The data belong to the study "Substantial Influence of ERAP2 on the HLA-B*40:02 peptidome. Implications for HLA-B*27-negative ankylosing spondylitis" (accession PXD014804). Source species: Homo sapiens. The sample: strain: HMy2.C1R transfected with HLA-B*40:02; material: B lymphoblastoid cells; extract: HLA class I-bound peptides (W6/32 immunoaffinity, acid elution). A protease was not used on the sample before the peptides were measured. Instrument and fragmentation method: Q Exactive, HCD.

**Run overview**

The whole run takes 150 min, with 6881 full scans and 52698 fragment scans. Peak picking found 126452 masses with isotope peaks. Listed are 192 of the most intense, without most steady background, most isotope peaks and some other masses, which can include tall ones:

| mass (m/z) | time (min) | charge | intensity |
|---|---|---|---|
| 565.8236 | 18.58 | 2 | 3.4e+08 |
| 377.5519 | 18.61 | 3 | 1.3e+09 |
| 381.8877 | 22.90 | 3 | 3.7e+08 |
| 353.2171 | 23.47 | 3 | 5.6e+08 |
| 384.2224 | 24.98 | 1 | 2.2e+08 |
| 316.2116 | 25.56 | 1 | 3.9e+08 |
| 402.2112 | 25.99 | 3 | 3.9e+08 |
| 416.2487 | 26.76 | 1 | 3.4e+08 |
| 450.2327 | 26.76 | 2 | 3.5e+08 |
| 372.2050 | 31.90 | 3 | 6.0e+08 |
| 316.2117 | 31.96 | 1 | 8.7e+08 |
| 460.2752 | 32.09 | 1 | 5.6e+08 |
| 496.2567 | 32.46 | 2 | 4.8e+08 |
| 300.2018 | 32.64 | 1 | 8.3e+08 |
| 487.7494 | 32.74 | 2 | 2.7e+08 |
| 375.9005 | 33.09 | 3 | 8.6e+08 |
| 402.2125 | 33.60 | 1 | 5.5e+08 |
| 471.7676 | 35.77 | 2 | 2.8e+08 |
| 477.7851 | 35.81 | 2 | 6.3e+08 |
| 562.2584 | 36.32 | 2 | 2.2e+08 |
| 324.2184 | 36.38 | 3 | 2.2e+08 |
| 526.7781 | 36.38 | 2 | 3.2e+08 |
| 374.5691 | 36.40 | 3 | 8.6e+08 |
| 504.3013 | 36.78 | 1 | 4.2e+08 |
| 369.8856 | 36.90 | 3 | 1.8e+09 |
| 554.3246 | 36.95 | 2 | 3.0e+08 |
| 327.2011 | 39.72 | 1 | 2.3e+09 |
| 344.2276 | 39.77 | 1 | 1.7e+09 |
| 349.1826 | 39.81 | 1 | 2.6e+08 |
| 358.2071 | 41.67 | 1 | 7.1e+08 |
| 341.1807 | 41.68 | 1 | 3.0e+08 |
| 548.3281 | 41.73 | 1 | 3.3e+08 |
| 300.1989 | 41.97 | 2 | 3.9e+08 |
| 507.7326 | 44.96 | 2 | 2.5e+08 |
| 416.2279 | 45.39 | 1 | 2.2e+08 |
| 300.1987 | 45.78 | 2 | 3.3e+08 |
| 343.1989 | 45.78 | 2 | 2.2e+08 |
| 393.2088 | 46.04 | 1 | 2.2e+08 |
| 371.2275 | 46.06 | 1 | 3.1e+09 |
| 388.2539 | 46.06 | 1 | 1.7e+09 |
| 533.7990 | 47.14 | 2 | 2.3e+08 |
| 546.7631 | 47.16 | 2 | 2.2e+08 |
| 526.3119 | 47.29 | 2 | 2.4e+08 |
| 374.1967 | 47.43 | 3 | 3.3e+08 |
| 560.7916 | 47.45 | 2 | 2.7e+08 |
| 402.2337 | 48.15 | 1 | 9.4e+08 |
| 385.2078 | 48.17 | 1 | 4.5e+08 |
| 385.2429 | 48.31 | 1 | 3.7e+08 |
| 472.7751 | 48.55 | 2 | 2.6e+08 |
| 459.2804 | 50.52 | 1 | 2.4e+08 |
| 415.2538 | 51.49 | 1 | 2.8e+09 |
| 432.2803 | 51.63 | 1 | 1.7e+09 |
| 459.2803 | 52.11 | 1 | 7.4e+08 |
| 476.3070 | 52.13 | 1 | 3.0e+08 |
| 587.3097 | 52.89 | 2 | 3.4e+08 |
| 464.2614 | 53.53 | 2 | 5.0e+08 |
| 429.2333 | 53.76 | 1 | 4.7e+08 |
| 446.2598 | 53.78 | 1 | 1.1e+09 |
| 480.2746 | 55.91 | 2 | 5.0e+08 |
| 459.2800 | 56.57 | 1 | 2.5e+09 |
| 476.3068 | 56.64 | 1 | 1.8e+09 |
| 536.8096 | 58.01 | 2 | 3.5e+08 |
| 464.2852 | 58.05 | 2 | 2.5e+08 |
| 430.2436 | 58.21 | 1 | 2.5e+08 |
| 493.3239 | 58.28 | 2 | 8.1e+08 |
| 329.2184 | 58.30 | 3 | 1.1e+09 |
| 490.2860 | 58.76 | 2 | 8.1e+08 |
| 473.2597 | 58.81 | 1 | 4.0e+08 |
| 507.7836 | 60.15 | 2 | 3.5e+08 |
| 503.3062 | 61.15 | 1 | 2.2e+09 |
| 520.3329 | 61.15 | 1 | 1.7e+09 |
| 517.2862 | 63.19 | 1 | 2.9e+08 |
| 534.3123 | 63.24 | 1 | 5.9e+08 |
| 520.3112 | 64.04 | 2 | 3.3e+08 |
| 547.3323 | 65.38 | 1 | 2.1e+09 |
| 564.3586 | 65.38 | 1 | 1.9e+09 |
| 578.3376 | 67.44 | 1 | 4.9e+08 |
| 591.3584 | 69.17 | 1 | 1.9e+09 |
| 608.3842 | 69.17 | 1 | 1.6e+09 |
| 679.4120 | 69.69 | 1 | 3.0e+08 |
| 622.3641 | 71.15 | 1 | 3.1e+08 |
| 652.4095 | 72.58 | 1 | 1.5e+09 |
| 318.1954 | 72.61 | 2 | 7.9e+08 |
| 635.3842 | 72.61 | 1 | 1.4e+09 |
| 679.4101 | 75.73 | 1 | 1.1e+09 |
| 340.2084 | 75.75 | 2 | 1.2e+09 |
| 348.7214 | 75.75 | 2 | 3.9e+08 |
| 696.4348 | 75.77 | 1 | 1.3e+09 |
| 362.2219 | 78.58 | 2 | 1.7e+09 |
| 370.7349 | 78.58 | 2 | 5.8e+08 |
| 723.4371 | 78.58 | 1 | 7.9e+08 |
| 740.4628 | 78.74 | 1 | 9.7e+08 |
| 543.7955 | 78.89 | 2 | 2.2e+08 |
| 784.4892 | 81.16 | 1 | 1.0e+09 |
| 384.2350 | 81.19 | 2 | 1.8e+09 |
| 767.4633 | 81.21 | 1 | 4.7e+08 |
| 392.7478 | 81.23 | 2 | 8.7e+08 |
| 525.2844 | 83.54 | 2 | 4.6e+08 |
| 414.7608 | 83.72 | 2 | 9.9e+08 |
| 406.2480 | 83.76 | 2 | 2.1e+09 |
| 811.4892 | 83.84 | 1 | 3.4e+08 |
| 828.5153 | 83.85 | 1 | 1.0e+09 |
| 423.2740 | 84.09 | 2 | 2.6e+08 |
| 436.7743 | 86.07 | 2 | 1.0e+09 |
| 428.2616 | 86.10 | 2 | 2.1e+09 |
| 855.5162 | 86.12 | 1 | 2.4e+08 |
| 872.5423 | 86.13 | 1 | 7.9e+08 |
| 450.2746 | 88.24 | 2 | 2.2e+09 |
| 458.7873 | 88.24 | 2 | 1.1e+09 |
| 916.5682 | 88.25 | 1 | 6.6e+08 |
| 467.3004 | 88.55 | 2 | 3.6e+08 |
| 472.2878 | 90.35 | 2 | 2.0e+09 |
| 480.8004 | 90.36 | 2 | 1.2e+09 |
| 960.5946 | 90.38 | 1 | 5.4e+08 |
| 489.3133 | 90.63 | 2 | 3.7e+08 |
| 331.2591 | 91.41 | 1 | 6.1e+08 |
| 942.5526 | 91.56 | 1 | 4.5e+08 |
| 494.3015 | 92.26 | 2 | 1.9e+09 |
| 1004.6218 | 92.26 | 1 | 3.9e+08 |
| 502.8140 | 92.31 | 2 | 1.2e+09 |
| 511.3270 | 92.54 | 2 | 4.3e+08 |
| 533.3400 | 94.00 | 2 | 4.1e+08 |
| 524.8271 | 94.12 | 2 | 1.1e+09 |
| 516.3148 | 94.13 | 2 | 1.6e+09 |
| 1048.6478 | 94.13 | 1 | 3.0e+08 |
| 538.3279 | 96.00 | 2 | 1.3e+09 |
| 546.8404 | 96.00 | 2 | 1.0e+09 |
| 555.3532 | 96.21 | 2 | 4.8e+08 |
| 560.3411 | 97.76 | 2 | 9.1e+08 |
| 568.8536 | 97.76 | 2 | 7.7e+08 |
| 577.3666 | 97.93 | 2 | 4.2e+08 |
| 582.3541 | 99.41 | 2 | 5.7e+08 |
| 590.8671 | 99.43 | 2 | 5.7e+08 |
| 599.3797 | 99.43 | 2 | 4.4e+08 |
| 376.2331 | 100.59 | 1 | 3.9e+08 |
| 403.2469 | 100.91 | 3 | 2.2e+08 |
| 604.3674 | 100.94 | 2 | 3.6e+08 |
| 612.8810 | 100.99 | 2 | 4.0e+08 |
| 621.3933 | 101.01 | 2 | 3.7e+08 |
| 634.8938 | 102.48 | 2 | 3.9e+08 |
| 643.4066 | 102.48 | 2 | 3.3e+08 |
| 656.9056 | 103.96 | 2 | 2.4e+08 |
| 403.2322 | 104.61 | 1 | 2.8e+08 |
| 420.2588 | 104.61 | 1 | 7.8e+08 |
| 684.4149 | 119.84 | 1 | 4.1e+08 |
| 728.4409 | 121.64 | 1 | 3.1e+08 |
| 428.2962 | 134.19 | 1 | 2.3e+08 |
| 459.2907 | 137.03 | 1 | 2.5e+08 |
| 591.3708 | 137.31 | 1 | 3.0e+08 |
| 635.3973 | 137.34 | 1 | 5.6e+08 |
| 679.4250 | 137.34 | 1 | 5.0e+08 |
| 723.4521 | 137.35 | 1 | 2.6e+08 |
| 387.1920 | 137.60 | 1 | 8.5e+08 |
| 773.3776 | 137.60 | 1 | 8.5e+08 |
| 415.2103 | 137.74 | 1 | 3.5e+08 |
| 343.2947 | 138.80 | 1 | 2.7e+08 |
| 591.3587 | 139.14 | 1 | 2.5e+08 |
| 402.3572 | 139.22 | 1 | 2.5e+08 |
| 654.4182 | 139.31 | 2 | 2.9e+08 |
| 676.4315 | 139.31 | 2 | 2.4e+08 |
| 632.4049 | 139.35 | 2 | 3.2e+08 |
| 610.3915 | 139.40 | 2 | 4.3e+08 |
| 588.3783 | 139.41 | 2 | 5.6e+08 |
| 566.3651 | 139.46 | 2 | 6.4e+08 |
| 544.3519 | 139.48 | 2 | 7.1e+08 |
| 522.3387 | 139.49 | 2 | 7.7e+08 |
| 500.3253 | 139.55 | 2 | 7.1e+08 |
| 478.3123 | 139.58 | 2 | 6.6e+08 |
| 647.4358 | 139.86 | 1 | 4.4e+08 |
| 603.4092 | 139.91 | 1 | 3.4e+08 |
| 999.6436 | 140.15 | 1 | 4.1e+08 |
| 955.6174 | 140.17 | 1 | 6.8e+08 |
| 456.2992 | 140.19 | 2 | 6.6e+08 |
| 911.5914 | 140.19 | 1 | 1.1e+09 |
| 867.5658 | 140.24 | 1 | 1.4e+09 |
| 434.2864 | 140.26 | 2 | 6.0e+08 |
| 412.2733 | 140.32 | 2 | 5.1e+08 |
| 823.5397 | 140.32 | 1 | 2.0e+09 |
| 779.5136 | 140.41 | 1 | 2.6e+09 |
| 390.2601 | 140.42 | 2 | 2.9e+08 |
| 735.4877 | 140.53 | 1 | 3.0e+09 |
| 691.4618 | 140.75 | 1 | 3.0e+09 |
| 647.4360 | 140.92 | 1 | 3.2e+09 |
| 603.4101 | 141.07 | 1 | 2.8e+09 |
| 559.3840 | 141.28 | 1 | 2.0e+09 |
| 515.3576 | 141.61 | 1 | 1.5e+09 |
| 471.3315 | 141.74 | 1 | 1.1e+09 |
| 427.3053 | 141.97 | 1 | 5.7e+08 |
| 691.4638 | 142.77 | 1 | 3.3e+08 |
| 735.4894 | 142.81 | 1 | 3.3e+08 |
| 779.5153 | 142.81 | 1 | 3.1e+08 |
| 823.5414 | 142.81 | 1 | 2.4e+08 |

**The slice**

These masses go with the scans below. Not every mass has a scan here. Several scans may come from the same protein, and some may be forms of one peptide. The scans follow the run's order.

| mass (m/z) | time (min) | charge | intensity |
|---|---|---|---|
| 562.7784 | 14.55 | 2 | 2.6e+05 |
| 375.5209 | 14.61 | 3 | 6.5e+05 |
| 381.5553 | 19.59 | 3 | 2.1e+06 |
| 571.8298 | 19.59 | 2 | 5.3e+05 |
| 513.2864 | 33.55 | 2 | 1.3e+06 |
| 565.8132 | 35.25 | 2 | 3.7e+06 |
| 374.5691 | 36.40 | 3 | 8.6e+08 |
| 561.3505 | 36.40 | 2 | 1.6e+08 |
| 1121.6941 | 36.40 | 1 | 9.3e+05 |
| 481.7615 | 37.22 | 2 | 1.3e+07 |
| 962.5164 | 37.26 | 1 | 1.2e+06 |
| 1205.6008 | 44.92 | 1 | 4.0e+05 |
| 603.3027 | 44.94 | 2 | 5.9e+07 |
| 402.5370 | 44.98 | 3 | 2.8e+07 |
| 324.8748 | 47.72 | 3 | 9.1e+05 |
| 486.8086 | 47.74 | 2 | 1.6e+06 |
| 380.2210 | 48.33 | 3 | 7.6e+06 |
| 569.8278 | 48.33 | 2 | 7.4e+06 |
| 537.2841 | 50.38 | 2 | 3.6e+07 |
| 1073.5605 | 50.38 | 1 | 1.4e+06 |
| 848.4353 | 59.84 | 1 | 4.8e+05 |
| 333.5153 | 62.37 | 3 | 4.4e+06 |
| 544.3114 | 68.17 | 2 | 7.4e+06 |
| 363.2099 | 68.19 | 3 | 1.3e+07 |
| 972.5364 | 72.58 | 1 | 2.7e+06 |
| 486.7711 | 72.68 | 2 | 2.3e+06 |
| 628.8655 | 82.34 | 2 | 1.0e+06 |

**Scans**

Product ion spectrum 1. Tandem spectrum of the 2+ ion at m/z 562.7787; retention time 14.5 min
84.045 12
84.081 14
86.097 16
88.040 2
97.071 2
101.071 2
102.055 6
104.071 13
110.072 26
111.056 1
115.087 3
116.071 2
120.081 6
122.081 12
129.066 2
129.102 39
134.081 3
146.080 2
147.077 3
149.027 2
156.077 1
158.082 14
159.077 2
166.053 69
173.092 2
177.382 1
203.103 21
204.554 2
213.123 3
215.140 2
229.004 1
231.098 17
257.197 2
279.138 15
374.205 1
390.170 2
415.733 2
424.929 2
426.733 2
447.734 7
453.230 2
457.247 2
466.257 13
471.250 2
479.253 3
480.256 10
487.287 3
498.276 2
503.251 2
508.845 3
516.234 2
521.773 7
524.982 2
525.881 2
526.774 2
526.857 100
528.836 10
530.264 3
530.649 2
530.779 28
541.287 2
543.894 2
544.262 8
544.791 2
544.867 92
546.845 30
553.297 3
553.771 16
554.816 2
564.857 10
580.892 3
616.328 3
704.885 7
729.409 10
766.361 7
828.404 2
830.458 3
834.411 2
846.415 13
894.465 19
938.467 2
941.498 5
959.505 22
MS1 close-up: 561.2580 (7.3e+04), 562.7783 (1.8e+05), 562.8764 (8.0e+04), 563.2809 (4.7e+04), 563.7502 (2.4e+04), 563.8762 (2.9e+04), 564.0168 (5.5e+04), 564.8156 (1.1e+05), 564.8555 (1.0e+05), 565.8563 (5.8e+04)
Sequence: TEKKTEEIM[Oxidation], probability 0.99
Source protein: Acyl-coenzyme A diphosphatase NUDT19 (NUDT19, A8MXV4)
Identified fragments:
- y1, 166.053
- prec-CH4SO++, 530.779
- b8, 959.505
- a2, 203.103
- y7, 894.465
- b2, 231.098
- Imm-L/I, 86.097
- prec-H2O++, 553.771
- y2, 279.138
- Imm-K-NH3, 84.081
- b7, 846.415
- Imm-E-H2O, 84.045
- b8++, 480.256
- y7++, 447.734
- y6, 766.361
- Imm-E, 102.055
- b8-H2O, 941.498
- y7-CH4SO, 830.458
- b4, 487.287
- b8-H2O++, 471.250
- y8-H2O++, 503.251
- y3-H2O, 390.170
- b7-H2O, 828.404
- y7-CH4SO++, 415.733
- y2-CH4SO, 215.140

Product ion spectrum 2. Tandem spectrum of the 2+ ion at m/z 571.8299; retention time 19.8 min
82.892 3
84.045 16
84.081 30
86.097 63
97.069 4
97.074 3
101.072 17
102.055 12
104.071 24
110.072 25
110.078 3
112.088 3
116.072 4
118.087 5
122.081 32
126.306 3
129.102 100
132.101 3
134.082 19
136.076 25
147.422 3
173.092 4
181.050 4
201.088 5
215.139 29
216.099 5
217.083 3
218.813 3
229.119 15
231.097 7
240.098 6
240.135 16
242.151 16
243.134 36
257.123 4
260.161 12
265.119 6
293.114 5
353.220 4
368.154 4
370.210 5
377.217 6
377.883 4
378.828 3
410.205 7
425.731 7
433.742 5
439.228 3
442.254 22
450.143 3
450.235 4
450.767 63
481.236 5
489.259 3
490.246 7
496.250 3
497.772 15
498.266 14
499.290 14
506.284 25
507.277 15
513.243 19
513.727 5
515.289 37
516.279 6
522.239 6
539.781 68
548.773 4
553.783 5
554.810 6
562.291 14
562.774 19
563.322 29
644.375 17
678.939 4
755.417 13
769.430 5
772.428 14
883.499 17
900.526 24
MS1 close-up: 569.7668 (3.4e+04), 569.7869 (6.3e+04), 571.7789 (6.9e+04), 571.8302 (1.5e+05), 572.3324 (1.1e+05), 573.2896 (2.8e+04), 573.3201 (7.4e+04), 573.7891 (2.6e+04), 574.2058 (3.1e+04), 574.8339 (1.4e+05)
Sequence: LEKQKQQQL, probability 0.99
Source protein: Histone deacetylase 5 (HDAC5, Q9UQL6)
Identified fragments:
- y7++, 450.767
- Imm-L/I, 86.097
- y8++, 515.289
- b2, 243.134
- Imm-K-NH3, 84.081
- prec-NH3++, 563.322
- a2, 215.139
- b8++, 506.284
- y7, 900.526
- b7++, 442.254
- Imm-Q, 101.072
- b7, 883.499
- y5, 644.375
- y2-H2O, 242.151
- Imm-E-H2O, 84.045
- b8-NH3++, 497.772
- b4, 499.290
- y4-H2O, 498.266
- y6, 772.428
- Imm-E, 102.055
- y2, 260.161
- y4, 516.279
- y3-H2O, 370.210
- b7-NH3++, 433.742
- b3-H2O, 353.220
- y1, 132.101

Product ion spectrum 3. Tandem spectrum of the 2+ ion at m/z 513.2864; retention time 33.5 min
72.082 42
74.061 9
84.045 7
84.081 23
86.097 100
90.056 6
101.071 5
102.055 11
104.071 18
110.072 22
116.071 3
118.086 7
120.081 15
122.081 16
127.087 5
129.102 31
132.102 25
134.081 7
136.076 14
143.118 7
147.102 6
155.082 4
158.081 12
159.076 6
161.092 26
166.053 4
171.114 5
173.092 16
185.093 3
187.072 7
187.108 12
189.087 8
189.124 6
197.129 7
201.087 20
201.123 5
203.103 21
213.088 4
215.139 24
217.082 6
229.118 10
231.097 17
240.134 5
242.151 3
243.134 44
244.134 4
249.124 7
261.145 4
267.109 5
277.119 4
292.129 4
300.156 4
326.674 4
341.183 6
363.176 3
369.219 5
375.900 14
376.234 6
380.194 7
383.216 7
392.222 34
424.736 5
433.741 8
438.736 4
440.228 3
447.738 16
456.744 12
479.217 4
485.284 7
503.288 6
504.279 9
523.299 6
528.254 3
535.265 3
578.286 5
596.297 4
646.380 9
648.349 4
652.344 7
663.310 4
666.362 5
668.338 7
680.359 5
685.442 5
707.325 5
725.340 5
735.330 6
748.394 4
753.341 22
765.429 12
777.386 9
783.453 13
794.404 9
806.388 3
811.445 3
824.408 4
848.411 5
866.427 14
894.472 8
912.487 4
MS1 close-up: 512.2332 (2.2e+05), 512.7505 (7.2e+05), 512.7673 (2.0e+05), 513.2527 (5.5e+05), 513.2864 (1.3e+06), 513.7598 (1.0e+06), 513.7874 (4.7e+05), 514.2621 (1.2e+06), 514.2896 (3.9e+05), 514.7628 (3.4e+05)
Sequence: IEHSKAVEI, probability 0.98
Source protein: PDZ domain-containing protein 11 (PDZD11, Q5EBL8)
Identified fragments:
- Imm-L/I, 86.097
- b2, 243.134
- Imm-V, 72.082
- y7++, 392.222
- y1, 132.102
- a2, 215.139
- Imm-K-NH3, 84.081
- Imm-H, 110.072
- b8++, 447.738
- b7, 765.429
- y8++, 456.744
- Imm-E, 102.055
- y6, 646.380
- prec-H2O++, 504.279
- b8, 894.472
- b7++, 383.216
- b3, 380.194
- Imm-E-H2O, 84.045
- b6, 666.362
- y2, 261.145
- b8-H2O++, 438.736
- b6-H2O, 648.349
- int AVE, 300.156
- y8, 912.487
- b7-NH3, 748.394

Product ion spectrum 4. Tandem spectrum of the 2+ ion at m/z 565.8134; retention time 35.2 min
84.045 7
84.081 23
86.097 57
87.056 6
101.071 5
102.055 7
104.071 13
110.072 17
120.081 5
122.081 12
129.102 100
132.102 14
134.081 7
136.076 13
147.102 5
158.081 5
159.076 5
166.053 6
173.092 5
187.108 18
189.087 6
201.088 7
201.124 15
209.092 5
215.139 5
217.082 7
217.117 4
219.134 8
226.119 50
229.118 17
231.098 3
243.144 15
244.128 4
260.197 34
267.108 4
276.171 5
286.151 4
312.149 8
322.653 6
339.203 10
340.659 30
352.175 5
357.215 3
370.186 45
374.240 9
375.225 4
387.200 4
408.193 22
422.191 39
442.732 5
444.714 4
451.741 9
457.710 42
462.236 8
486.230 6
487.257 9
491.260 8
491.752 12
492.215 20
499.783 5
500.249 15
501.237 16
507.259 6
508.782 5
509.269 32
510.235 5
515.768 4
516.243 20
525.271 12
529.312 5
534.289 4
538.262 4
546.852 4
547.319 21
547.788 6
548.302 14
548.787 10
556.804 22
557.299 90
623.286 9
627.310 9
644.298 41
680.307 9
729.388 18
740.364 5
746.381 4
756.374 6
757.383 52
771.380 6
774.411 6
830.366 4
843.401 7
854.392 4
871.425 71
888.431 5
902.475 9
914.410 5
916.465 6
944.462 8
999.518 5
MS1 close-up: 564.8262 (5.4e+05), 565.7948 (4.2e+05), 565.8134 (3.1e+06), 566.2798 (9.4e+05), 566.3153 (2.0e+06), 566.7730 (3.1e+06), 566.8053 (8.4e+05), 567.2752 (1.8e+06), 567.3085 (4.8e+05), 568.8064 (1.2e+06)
Sequence: RETEQLNKL, probability 0.99
Source protein: Dedicator of cytokinesis protein 11 (DOCK11, Q5JSL3)
Identified fragments:
- prec-NH3++, 557.299
- b7, 871.425
- Imm-L/I, 86.097
- b6, 757.383
- b6-H2O++, 370.186
- b5, 644.298
- y2, 260.197
- Imm-K-NH3, 84.081
- prec-H2O++, 556.804
- b4, 516.243
- a6, 729.388
- y1, 132.102
- b8-NH3++, 491.752
- y3, 374.240
- b8-H2O++, 491.260
- Imm-E, 102.055
- Imm-E-H2O, 84.045
- Imm-N, 87.056
- b5++, 322.653
- Imm-Q, 101.071
- b6-NH3, 740.364
- b8, 999.518
- b7-NH3, 854.392
- b3, 387.200
- b2, 286.151
- y3-NH3, 357.215

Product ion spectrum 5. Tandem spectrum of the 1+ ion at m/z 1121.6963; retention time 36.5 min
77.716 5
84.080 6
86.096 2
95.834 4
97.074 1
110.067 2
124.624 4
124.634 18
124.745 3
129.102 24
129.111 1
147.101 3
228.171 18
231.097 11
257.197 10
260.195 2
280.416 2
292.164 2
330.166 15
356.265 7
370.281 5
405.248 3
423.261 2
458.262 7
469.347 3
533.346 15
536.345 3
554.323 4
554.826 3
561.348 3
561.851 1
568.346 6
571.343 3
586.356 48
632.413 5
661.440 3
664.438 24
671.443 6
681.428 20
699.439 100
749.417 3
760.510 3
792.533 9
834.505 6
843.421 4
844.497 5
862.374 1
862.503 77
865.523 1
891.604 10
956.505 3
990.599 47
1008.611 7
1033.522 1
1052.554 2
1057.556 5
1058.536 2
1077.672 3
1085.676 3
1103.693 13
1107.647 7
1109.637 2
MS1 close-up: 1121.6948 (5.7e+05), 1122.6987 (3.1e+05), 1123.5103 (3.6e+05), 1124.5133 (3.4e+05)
Sequence: TEVKKIYKL, probability 0.99
Source protein: EKC/KEOPS complex subunit TPRKB (TPRKB, Q9Y3C4)
Identified fragments:
- b6, 699.439
- b7, 862.503
- b5, 586.356
- b8, 990.599
- y5, 664.438
- b6-H2O, 681.428
- int VK, 228.171
- int KKIY, 533.346
- b3, 330.166
- b2, 231.097
- int KK, 257.197
- y7, 891.604
- y6, 792.533
- b4, 458.262
- int VKK, 356.265
- b5-H2O, 568.346
- a7, 834.505
- Imm-K-NH3, 84.080
- a6, 671.443
- b7-H2O, 844.497
- int KKI, 370.281
- y4, 536.345
- int VKKI, 469.347
- y3-H2O, 405.248
- int YK, 292.164
- y3, 423.261
- y2, 260.195
- Imm-L/I, 86.096

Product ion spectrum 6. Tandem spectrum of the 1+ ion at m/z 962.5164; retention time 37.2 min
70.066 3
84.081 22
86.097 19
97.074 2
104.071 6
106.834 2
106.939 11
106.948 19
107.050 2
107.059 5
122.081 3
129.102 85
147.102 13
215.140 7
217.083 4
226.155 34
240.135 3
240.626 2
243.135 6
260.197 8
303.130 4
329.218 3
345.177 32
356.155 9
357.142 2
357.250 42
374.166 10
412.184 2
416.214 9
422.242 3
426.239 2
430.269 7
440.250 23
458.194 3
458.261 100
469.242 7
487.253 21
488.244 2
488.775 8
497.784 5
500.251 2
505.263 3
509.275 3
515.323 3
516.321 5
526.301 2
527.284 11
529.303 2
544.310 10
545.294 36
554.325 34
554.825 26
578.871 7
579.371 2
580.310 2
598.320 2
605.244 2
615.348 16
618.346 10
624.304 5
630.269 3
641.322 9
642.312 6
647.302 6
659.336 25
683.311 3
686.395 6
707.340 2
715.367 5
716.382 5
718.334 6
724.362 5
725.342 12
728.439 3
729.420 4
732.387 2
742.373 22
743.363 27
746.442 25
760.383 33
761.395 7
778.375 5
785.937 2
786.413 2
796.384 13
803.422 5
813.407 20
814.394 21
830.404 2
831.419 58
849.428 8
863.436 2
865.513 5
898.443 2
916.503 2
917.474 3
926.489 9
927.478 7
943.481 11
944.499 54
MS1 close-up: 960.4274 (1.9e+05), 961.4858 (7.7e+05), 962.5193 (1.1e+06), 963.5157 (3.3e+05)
Sequence: SEKISNTAI, probability 0.99
Source protein: Trifunctional purine biosynthetic protein adenosine-3 (GART, P22102)
Identified fragments:
- b4, 458.261
- b8, 831.419
- prec-H2O, 944.499
- b5, 545.294
- b7, 760.383
- b3, 345.177
- b7-NH3, 743.363
- b6, 659.336
- y7, 746.442
- b4-H2O, 440.250
- Imm-K-NH3, 84.081
- b7-H2O, 742.373
- b8-NH3, 814.394
- y5-H2O, 487.253
- b8-H2O, 813.407
- Imm-L/I, 86.097
- b5-H2O, 527.284
- y6, 618.346
- int SNTA, 374.166
- int ISNT, 416.214
- b6-H2O, 641.322
- a4, 430.269
- b6-NH3, 642.312
- a8, 803.422
- b2, 217.083
- int SNT, 303.130
- y7-NH3, 729.420
- int KIS, 329.218
- y5, 505.263
- a7, 732.387

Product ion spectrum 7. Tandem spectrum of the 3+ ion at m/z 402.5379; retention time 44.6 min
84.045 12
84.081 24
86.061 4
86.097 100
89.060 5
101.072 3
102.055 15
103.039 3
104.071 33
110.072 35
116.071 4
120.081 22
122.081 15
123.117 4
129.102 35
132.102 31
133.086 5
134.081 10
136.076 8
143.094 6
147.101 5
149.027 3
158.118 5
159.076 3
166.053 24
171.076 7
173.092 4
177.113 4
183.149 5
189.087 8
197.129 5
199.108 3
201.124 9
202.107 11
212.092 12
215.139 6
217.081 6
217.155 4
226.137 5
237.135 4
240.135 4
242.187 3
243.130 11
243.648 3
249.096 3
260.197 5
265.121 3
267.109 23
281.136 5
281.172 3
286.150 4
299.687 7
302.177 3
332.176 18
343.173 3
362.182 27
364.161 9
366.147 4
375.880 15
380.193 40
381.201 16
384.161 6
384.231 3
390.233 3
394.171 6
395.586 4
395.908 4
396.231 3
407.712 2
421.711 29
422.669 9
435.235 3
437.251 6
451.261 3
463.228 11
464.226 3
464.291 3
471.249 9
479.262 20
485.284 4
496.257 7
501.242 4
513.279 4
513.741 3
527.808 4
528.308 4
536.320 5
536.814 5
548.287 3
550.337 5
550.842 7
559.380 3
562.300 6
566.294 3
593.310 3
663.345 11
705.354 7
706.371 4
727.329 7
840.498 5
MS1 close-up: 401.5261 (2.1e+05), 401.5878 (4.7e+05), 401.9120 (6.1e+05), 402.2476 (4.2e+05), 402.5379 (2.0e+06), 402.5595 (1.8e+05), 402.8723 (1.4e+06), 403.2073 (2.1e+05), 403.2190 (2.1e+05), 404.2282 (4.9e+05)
Sequence: HELVPEHVVM[Oxidation], probability 0.99
Source protein: DNA-directed RNA polymerases I, II, and III subunit RPABC1 (POLR2E, P19388)
Identified fragments:
- Imm-L/I, 86.097
- b3, 380.193
- Imm-H, 110.072
- b7++, 421.711
- b3-H2O, 362.182
- y1, 166.053
- b2, 267.109
- b4, 479.262
- Imm-E, 102.055
- Imm-E-H2O, 84.045
- int VPEH, 463.228
- y6-CH4SO, 663.345
- b8++, 471.249
- int PEH, 364.161
- y2-CH4SO, 201.124
- b6, 705.354
- int PEHVV, 562.300
- y4-CH4SO, 437.251
- b4++, 240.135
- y2, 265.121
- y5-CH4SO, 566.294
- b2-H2O, 249.096

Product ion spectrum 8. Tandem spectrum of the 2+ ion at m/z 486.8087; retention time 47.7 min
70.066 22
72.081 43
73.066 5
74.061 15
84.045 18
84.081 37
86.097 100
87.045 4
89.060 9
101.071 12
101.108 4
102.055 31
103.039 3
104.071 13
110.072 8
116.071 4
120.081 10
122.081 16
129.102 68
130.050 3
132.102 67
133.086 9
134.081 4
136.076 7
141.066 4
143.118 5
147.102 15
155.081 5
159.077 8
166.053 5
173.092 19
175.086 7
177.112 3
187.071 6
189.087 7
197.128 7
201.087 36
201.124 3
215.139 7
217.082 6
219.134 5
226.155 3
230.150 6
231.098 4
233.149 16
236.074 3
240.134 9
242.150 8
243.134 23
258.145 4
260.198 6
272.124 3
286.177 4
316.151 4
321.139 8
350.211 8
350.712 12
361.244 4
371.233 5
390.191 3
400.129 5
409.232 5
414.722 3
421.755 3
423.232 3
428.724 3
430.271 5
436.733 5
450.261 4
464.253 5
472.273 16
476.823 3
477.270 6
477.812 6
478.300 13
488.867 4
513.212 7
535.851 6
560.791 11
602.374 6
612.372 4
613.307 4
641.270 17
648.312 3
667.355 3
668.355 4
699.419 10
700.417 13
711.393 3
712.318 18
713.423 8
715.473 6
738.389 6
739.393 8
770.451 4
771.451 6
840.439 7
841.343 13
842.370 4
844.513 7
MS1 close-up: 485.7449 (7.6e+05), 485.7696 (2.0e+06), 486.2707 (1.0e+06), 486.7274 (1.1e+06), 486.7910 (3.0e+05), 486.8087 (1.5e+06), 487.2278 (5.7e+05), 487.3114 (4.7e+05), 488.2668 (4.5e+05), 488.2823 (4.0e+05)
Sequence: KELLQTKL, probability 0.99
Source protein: Fatty acid CoA ligase Acsl3 (ACSL3, O95573)
Identified fragments:
- Imm-L/I, 86.097
- y1, 132.102
- Imm-K-NH3, 84.081
- Imm-E, 102.055
- Imm-E-H2O, 84.045
- y4-NH3, 472.273
- Imm-T, 74.061
- prec-NH3++, 478.300
- Imm-Q, 101.071
- b2-H2O, 240.134
- b6, 713.423
- y7, 844.513
- y2, 260.198
- y6, 715.473
- a2, 230.150
- b3, 371.233
- b5, 612.372
- b2, 258.145
- a1, 101.108
- y3, 361.244

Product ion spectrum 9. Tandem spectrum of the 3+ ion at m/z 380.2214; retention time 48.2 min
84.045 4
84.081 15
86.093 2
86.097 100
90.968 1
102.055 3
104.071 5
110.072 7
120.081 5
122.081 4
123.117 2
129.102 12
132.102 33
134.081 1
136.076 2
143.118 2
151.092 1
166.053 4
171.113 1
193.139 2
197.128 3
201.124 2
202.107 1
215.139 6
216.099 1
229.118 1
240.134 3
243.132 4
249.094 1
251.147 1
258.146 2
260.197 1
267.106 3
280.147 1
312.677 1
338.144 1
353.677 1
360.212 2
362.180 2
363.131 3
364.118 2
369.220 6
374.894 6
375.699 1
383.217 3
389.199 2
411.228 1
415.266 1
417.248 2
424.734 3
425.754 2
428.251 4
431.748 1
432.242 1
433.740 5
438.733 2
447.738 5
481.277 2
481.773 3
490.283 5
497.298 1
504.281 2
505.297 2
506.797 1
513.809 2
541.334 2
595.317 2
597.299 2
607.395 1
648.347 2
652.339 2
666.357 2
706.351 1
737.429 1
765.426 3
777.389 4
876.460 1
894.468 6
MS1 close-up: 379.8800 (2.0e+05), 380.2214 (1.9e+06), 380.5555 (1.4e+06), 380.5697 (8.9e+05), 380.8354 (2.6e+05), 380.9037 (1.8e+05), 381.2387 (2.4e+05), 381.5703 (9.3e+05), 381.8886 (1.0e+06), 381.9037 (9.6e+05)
Relative to scan 3, the neutral mass is about 113.08 Da heavier. Shared peaks include that scan's b2, b6, b7, b7++, b8, b8++ and y1.
Sequence: IEHSKAVEIL, probability 0.98
Source protein: PDZ domain-containing protein 11 (PDZD11, Q5EBL8)
Identified fragments:
- Imm-L/I, 86.097
- y1, 132.102
- Imm-K-NH3, 84.081
- Imm-H, 110.072
- b8, 894.468
- a2, 215.139
- b8++, 447.738
- int KAVE, 428.251
- Imm-E-H2O, 84.045
- b2, 243.132
- Imm-E, 102.055
- b7++, 383.217
- b7, 765.426
- b3-H2O, 362.180
- b6, 666.357
- int AV-CO, 143.118
- b9++, 504.281
- int VE-CO, 201.124
- b8-H2O++, 438.733
- b5, 595.317
- b6-H2O, 648.347
- int VE, 229.118
- a7, 737.429
- int AV, 171.113
- b8-H2O, 876.460

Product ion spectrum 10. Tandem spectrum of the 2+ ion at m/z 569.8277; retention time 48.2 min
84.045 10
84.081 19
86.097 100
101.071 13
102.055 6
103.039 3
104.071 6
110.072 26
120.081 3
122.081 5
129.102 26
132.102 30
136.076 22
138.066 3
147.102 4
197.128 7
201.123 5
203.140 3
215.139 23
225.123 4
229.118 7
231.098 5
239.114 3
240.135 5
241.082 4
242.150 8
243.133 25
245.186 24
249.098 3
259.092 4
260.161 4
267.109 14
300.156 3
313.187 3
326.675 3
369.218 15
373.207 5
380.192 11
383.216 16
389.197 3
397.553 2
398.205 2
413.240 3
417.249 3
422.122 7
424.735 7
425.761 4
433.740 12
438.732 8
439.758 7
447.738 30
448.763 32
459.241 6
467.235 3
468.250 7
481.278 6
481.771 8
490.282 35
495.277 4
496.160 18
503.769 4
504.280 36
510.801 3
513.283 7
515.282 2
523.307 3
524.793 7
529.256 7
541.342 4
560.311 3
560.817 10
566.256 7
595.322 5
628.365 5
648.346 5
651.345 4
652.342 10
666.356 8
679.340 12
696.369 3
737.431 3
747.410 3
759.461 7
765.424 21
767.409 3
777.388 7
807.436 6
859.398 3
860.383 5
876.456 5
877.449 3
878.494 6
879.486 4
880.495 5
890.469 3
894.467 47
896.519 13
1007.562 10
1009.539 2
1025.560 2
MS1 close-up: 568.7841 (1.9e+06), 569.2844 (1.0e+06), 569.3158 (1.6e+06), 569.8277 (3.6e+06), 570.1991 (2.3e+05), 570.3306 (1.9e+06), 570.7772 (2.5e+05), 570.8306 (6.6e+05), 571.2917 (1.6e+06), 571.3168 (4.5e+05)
The same neutral mass as scan 9, at another charge and at about the same time. Shared peaks include that scan's b5, b6, b7, b7++, b8, b8++, b9++ and y1.
Sequence: IEHSKAVEIL, probability 0.99
Source protein: PDZ domain-containing protein 11 (PDZD11, Q5EBL8)
Identified fragments:
- Imm-L/I, 86.097
- b8, 894.467
- b9++, 504.280
- y8++, 448.763
- y1, 132.102
- b8++, 447.738
- Imm-H, 110.072
- b2, 243.133
- y2, 245.186
- a2, 215.139
- b7, 765.424
- Imm-K-NH3, 84.081
- b7++, 383.216
- int EH, 267.109
- y8, 896.519
- b3, 380.192
- Imm-E-H2O, 84.045
- prec-H2O++, 560.817
- b8-H2O++, 438.732
- b6, 666.356
- y7, 759.461
- y9++, 513.283
- y8-H2O++, 439.758
- int VE, 229.118
- Imm-E, 102.055
- b5, 595.322
- b8-H2O, 876.456
- int VE-CO, 201.123
- b6-H2O, 648.346
- b9-H2O++, 495.277
- b2-H2O, 225.123
- y8-NH3, 879.486
- int AVE, 300.156
- int EH-CO, 239.114
- int EH-H2O, 249.098
- a7, 737.431
- b7-H2O, 747.410
- int AVEI, 413.240
- b8-NH3, 877.449
- y9, 1025.560

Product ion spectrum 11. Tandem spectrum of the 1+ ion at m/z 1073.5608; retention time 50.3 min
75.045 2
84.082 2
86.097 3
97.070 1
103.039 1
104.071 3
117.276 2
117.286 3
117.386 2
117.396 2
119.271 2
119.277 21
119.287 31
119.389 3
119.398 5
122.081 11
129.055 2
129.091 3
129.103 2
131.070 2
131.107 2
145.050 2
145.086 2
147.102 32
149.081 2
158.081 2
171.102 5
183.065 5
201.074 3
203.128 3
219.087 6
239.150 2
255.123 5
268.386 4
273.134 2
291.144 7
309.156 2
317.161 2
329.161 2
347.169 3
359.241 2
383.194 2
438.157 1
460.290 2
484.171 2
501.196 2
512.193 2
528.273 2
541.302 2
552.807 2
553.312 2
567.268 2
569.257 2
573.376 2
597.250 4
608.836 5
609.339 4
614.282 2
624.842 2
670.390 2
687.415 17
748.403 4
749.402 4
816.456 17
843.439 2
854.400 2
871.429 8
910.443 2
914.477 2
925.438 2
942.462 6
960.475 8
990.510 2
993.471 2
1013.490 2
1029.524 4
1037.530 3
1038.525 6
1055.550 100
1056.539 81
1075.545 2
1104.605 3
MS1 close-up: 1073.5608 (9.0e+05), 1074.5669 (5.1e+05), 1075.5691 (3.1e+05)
Sequence: QEENITRAL, probability 0.99
Source protein: DNA-directed RNA polymerases I, II, and III subunit RPABC1 (POLR2E, P19388)
Identified fragments:
- prec-H2O, 1055.550
- prec-NH3, 1056.539
- y7, 816.456
- y6, 687.415
- b7, 871.429
- b8, 942.462
- b5-NH3, 597.250
- Imm-L/I, 86.097
- b5, 614.282
- a8, 914.477
- a7, 843.439
- y4, 460.290
- y5, 573.376
- b8-NH3, 925.438
- b7-NH3, 854.400
- y3, 359.241
- b4, 501.196
- y6-NH3, 670.390
- b4-NH3, 484.171

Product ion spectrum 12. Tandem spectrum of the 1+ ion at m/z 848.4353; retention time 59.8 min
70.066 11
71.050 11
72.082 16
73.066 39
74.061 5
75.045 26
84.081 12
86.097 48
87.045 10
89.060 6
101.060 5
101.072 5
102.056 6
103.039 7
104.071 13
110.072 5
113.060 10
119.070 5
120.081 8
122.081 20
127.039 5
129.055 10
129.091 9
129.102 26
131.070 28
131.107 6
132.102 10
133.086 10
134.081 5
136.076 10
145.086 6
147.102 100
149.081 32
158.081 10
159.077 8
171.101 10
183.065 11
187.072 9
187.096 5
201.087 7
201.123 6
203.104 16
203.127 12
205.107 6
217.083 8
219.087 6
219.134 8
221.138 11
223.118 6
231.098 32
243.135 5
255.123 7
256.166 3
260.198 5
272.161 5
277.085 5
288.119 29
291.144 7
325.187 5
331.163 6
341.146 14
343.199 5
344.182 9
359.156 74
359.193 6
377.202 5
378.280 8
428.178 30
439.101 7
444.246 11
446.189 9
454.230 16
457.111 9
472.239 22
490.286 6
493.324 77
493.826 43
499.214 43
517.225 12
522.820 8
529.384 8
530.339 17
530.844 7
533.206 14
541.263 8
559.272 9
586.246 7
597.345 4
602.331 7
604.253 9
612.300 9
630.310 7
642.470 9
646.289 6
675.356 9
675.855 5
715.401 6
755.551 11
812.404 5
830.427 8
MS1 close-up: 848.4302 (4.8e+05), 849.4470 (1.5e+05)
Sequence: SEAAISASL, probability 0.99
Source protein: Fatty acid CoA ligase Acsl3 (ACSL3, O95573)
Identified fragments:
- b4, 359.156
- Imm-L/I, 86.097
- b3, 288.119
- b5, 472.239
- b5-H2O, 454.230
- b4-H2O, 341.146
- a5, 444.246
- y1, 132.102
- b7-H2O, 612.300
- b6, 559.272
- prec-H2O, 830.427
- b2, 217.083
- b6-H2O, 541.263
- y2, 219.134
- b7, 630.310
- y2-H2O, 201.123
- Imm-E, 102.056
- y4-H2O, 359.193
- a4, 331.163
- y5, 490.286
- y3-H2O, 272.161
- int AAIS, 343.199
- y4, 377.202
- int AAI, 256.166

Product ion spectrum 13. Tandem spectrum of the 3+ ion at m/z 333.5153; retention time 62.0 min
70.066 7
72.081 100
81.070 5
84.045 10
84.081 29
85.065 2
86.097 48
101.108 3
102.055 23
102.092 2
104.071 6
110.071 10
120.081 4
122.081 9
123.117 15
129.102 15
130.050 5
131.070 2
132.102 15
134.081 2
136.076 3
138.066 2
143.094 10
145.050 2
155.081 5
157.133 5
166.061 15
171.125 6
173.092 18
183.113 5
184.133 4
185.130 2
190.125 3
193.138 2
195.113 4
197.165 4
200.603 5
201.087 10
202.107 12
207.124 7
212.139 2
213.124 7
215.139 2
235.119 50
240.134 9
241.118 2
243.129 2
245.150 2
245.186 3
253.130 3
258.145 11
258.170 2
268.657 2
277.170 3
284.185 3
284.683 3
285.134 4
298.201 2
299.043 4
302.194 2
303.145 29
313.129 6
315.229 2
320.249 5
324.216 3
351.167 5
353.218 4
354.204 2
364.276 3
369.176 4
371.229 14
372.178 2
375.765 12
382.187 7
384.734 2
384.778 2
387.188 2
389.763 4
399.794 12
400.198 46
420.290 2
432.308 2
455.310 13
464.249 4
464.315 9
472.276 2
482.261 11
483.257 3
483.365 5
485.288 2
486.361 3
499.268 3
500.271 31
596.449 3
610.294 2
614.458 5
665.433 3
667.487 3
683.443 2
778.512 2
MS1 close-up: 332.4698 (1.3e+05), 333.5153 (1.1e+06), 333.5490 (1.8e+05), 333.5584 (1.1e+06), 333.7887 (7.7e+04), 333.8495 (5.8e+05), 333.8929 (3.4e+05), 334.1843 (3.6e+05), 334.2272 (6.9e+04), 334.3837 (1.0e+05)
Sequence: KELEVPHF, probability 0.99
Source protein: Programmed cell death protein 4 (PDCD4, Q53EL6)
Identified fragments:
- Imm-V, 72.081
- int PH, 235.119
- Imm-L/I, 86.097
- y3, 400.198
- b4, 500.271
- Imm-K-NH3, 84.081
- y2, 303.145
- Imm-E, 102.055
- b3, 371.229
- b4-H2O, 482.261
- b2, 258.145
- Imm-E-H2O, 84.045
- Imm-H, 110.071
- b2-H2O, 240.134
- y3-H2O, 382.187
- Imm-P, 70.066
- int PH-CO, 207.124
- y3++, 200.603
- y2-H2O, 285.134
- b3-H2O, 353.218
- Imm-F, 120.081
- a1, 101.108
- y4, 499.268
- a4, 472.276
- int ELE, 372.178
- b3-NH3, 354.204
- b2-NH3, 241.118
- y5-H2O, 610.294

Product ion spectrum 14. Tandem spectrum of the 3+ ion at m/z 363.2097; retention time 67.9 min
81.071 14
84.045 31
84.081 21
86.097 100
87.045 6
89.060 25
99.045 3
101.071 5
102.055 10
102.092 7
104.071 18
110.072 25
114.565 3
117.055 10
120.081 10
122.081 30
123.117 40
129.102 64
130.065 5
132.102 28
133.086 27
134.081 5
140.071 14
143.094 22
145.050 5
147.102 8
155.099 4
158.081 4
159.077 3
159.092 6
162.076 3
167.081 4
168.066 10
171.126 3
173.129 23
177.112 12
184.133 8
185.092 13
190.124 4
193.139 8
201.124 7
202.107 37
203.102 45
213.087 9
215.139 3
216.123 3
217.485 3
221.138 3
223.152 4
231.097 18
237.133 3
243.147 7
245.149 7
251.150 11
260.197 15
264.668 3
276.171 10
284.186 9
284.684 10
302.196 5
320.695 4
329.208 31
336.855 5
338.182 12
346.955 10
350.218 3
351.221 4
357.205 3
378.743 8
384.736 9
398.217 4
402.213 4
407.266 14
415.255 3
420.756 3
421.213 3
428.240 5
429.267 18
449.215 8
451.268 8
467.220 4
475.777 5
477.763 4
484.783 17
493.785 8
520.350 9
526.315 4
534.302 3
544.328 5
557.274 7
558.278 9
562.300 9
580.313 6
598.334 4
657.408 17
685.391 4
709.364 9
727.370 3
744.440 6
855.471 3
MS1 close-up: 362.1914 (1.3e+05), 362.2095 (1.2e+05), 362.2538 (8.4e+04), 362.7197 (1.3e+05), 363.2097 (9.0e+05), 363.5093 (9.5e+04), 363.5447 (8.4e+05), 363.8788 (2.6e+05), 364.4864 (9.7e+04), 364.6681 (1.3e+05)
Sequence: TETVHIFKL, probability 0.99
Source protein: WD repeat domain phosphoinositide-interacting protein 2 (WIPI2, Q9Y4P8) (or a close relative)
Identified fragments:
- Imm-L/I, 86.097
- a2, 203.102
- y5++, 329.208
- Imm-E-H2O, 84.045
- y1, 132.102
- Imm-H, 110.072
- Imm-K-NH3, 84.081
- b2, 231.097
- y7++, 429.267
- y5, 657.408
- y8-H2O++, 484.783
- y2, 260.197
- y3, 407.266
- int TVH, 338.182
- Imm-F, 120.081
- Imm-E, 102.055
- b2-H2O, 213.087
- y4, 520.350
- y8++, 493.785
- y6++, 378.743
- int TVHI, 451.268
- int HIFK, 526.315
- y5-NH3++, 320.695
- int HIF, 398.217
- int VHI, 350.218
- prec-H2O+++, 357.205
- y7-NH3++, 420.756

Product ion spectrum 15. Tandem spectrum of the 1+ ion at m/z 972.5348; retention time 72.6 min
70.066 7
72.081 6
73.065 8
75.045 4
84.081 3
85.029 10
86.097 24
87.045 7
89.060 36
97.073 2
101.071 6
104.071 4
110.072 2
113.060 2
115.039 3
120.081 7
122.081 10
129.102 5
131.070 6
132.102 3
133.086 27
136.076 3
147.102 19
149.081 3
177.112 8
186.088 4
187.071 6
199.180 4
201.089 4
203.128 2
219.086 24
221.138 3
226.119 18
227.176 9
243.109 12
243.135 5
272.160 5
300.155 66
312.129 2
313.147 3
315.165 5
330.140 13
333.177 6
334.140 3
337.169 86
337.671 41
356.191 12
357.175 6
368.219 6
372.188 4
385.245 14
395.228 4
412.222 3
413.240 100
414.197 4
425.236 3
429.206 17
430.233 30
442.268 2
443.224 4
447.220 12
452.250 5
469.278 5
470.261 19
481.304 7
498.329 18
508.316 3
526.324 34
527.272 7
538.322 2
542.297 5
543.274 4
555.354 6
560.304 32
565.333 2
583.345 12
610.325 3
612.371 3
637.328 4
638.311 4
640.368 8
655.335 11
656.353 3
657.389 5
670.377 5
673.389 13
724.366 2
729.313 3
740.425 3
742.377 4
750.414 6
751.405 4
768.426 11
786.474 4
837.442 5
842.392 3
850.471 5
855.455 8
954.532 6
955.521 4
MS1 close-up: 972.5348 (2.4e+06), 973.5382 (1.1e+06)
Sequence: GEILIGGQSV, probability 0.99
Source protein: Fatty acid CoA ligase Acsl3 (ACSL3, O95573)
Identified fragments:
- b4, 413.240
- b3, 300.155
- b5, 526.324
- y6, 560.304
- Imm-L/I, 86.097
- a5, 498.329
- y5-H2O, 429.206
- a4, 385.245
- y7, 673.389
- int GGQS, 330.140
- y5, 447.220
- int GGQ, 243.109
- int IGGQ, 356.191
- b6, 583.345
- b8, 768.426
- b9, 855.455
- b7, 640.368
- prec-H2O, 954.532
- Imm-Q, 101.071
- y3, 333.177
- b8-H2O, 750.414
- a6, 555.354
- b2, 187.071
- Imm-V, 72.081
- y6-H2O, 542.297
- y3-H2O, 315.165
- a3, 272.160
- b9-H2O, 837.442
- y4-H2O, 372.188
- b8-NH3, 751.405
- y6-NH3, 543.274
- y8, 786.474
- b5-H2O, 508.316
- a7, 612.371
- b6-H2O, 565.333

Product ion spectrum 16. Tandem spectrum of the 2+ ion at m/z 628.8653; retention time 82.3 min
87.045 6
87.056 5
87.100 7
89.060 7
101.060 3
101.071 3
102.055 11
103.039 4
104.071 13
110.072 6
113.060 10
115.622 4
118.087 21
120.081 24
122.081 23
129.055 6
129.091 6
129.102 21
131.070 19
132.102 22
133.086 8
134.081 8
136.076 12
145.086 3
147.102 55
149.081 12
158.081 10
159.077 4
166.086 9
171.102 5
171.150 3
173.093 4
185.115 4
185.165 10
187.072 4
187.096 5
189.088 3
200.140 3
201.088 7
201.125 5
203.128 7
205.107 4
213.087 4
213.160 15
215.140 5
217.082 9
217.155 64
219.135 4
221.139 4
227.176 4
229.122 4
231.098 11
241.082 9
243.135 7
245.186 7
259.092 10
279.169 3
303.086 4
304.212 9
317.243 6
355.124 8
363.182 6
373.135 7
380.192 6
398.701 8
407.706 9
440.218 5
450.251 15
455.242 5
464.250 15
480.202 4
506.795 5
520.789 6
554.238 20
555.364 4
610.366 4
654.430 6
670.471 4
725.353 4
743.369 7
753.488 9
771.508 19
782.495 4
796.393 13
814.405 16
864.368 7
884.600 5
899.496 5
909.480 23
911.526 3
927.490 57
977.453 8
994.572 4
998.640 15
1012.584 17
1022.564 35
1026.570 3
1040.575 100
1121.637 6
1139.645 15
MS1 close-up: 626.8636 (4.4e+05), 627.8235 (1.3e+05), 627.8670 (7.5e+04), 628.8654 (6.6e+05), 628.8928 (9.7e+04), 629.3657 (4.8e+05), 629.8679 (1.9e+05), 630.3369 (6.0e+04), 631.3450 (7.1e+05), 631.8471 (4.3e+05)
Sequence: EENITRALIVV, probability 0.99
Source protein: DNA-directed RNA polymerases I, II, and III subunit RPABC1 (POLR2E, P19388)
Identified fragments:
- b9, 1040.575
- y2, 217.155
- b8, 927.490
- b9-H2O, 1022.564
- b8-H2O, 909.480
- y1, 118.087
- y7, 771.508
- a9, 1012.584
- b7, 814.405
- y9, 998.640
- b8++, 464.250
- b10, 1139.645
- int IV, 213.160
- b7-H2O, 796.393
- a2, 231.098
- a1, 102.055
- b2, 259.092
- int IV-CO, 185.165
- b7++, 407.706
- b2-H2O, 241.082
- b3-H2O, 355.124
- b7-H2O++, 398.701
- b3, 373.135
- b6, 743.369
- b10-H2O, 1121.637
- b9++, 520.789
- b6-H2O++, 363.182
- y8, 884.600
- int IT, 215.140
- a8, 899.496
- b8-H2O++, 455.242
- Imm-N, 87.056
- b6-H2O, 725.353
- int LI, 227.176

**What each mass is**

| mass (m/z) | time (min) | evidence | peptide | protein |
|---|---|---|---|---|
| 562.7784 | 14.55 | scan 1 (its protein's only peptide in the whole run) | TEKKTEEIM[Oxidation] | NUDT19 (rests on one peptide) |
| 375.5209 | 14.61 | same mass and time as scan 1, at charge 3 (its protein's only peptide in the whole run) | TEKKTEEIM[Oxidation] | NUDT19 (rests on one peptide) |
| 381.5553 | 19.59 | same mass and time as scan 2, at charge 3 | LEKQKQQQL | HDAC5 |
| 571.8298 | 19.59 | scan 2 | LEKQKQQQL | HDAC5 |
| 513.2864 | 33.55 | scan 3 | IEHSKAVEI | PDZD11 |
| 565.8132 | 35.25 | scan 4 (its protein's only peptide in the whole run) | RETEQLNKL | DOCK11 (rests on one peptide) |
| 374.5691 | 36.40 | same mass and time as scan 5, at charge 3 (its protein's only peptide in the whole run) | TEVKKIYKL | TPRKB (rests on one peptide) |
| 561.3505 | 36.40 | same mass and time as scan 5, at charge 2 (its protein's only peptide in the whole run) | TEVKKIYKL | TPRKB (rests on one peptide) |
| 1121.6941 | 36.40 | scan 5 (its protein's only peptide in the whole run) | TEVKKIYKL | TPRKB (rests on one peptide) |
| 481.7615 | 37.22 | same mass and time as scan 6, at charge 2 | SEKISNTAI | GART |
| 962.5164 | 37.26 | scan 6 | SEKISNTAI | GART |
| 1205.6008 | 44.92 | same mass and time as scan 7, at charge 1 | HELVPEHVVM[Oxidation] | POLR2E |
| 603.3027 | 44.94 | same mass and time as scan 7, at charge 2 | HELVPEHVVM[Oxidation] | POLR2E |
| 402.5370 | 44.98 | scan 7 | HELVPEHVVM[Oxidation] | POLR2E |
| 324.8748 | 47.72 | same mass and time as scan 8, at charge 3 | KELLQTKL | ACSL3 |
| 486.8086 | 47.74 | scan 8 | KELLQTKL | ACSL3 |
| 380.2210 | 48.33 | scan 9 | IEHSKAVEIL | PDZD11 |
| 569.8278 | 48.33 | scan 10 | IEHSKAVEIL | PDZD11 |
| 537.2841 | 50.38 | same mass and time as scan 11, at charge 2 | QEENITRAL | POLR2E |
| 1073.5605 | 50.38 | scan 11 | QEENITRAL | POLR2E |
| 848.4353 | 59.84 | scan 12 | SEAAISASL | ACSL3 |
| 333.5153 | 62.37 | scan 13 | KELEVPHF | PDCD4 |
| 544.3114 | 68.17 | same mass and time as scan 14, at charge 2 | TETVHIFKL | WIPI2 (or a close relative) |
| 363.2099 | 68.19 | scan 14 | TETVHIFKL | WIPI2 (or a close relative) |
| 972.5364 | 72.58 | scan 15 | GEILIGGQSV | ACSL3 |
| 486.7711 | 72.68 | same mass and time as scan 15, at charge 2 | GEILIGGQSV | ACSL3 |
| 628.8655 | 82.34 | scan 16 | EENITRALIVV | POLR2E |

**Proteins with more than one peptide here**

- Scans 3, 9 and 10: 2 peptides of PDZ domain-containing protein 11 (PDZD11, Q5EBL8). These scans cover residues 105-114 of its 140 residues.
- Scans 7, 11 and 16: 3 peptides of DNA-directed RNA polymerases I, II, and III subunit RPABC1 (POLR2E, P19388). These scans cover residues 95-106 and 142-151 of its 210 residues.
- Scans 8, 12 and 15: 3 peptides of Fatty acid CoA ligase Acsl3 (ACSL3, O95573). These scans cover residues 214-221, 526-535 and 663-671 of its 720 residues.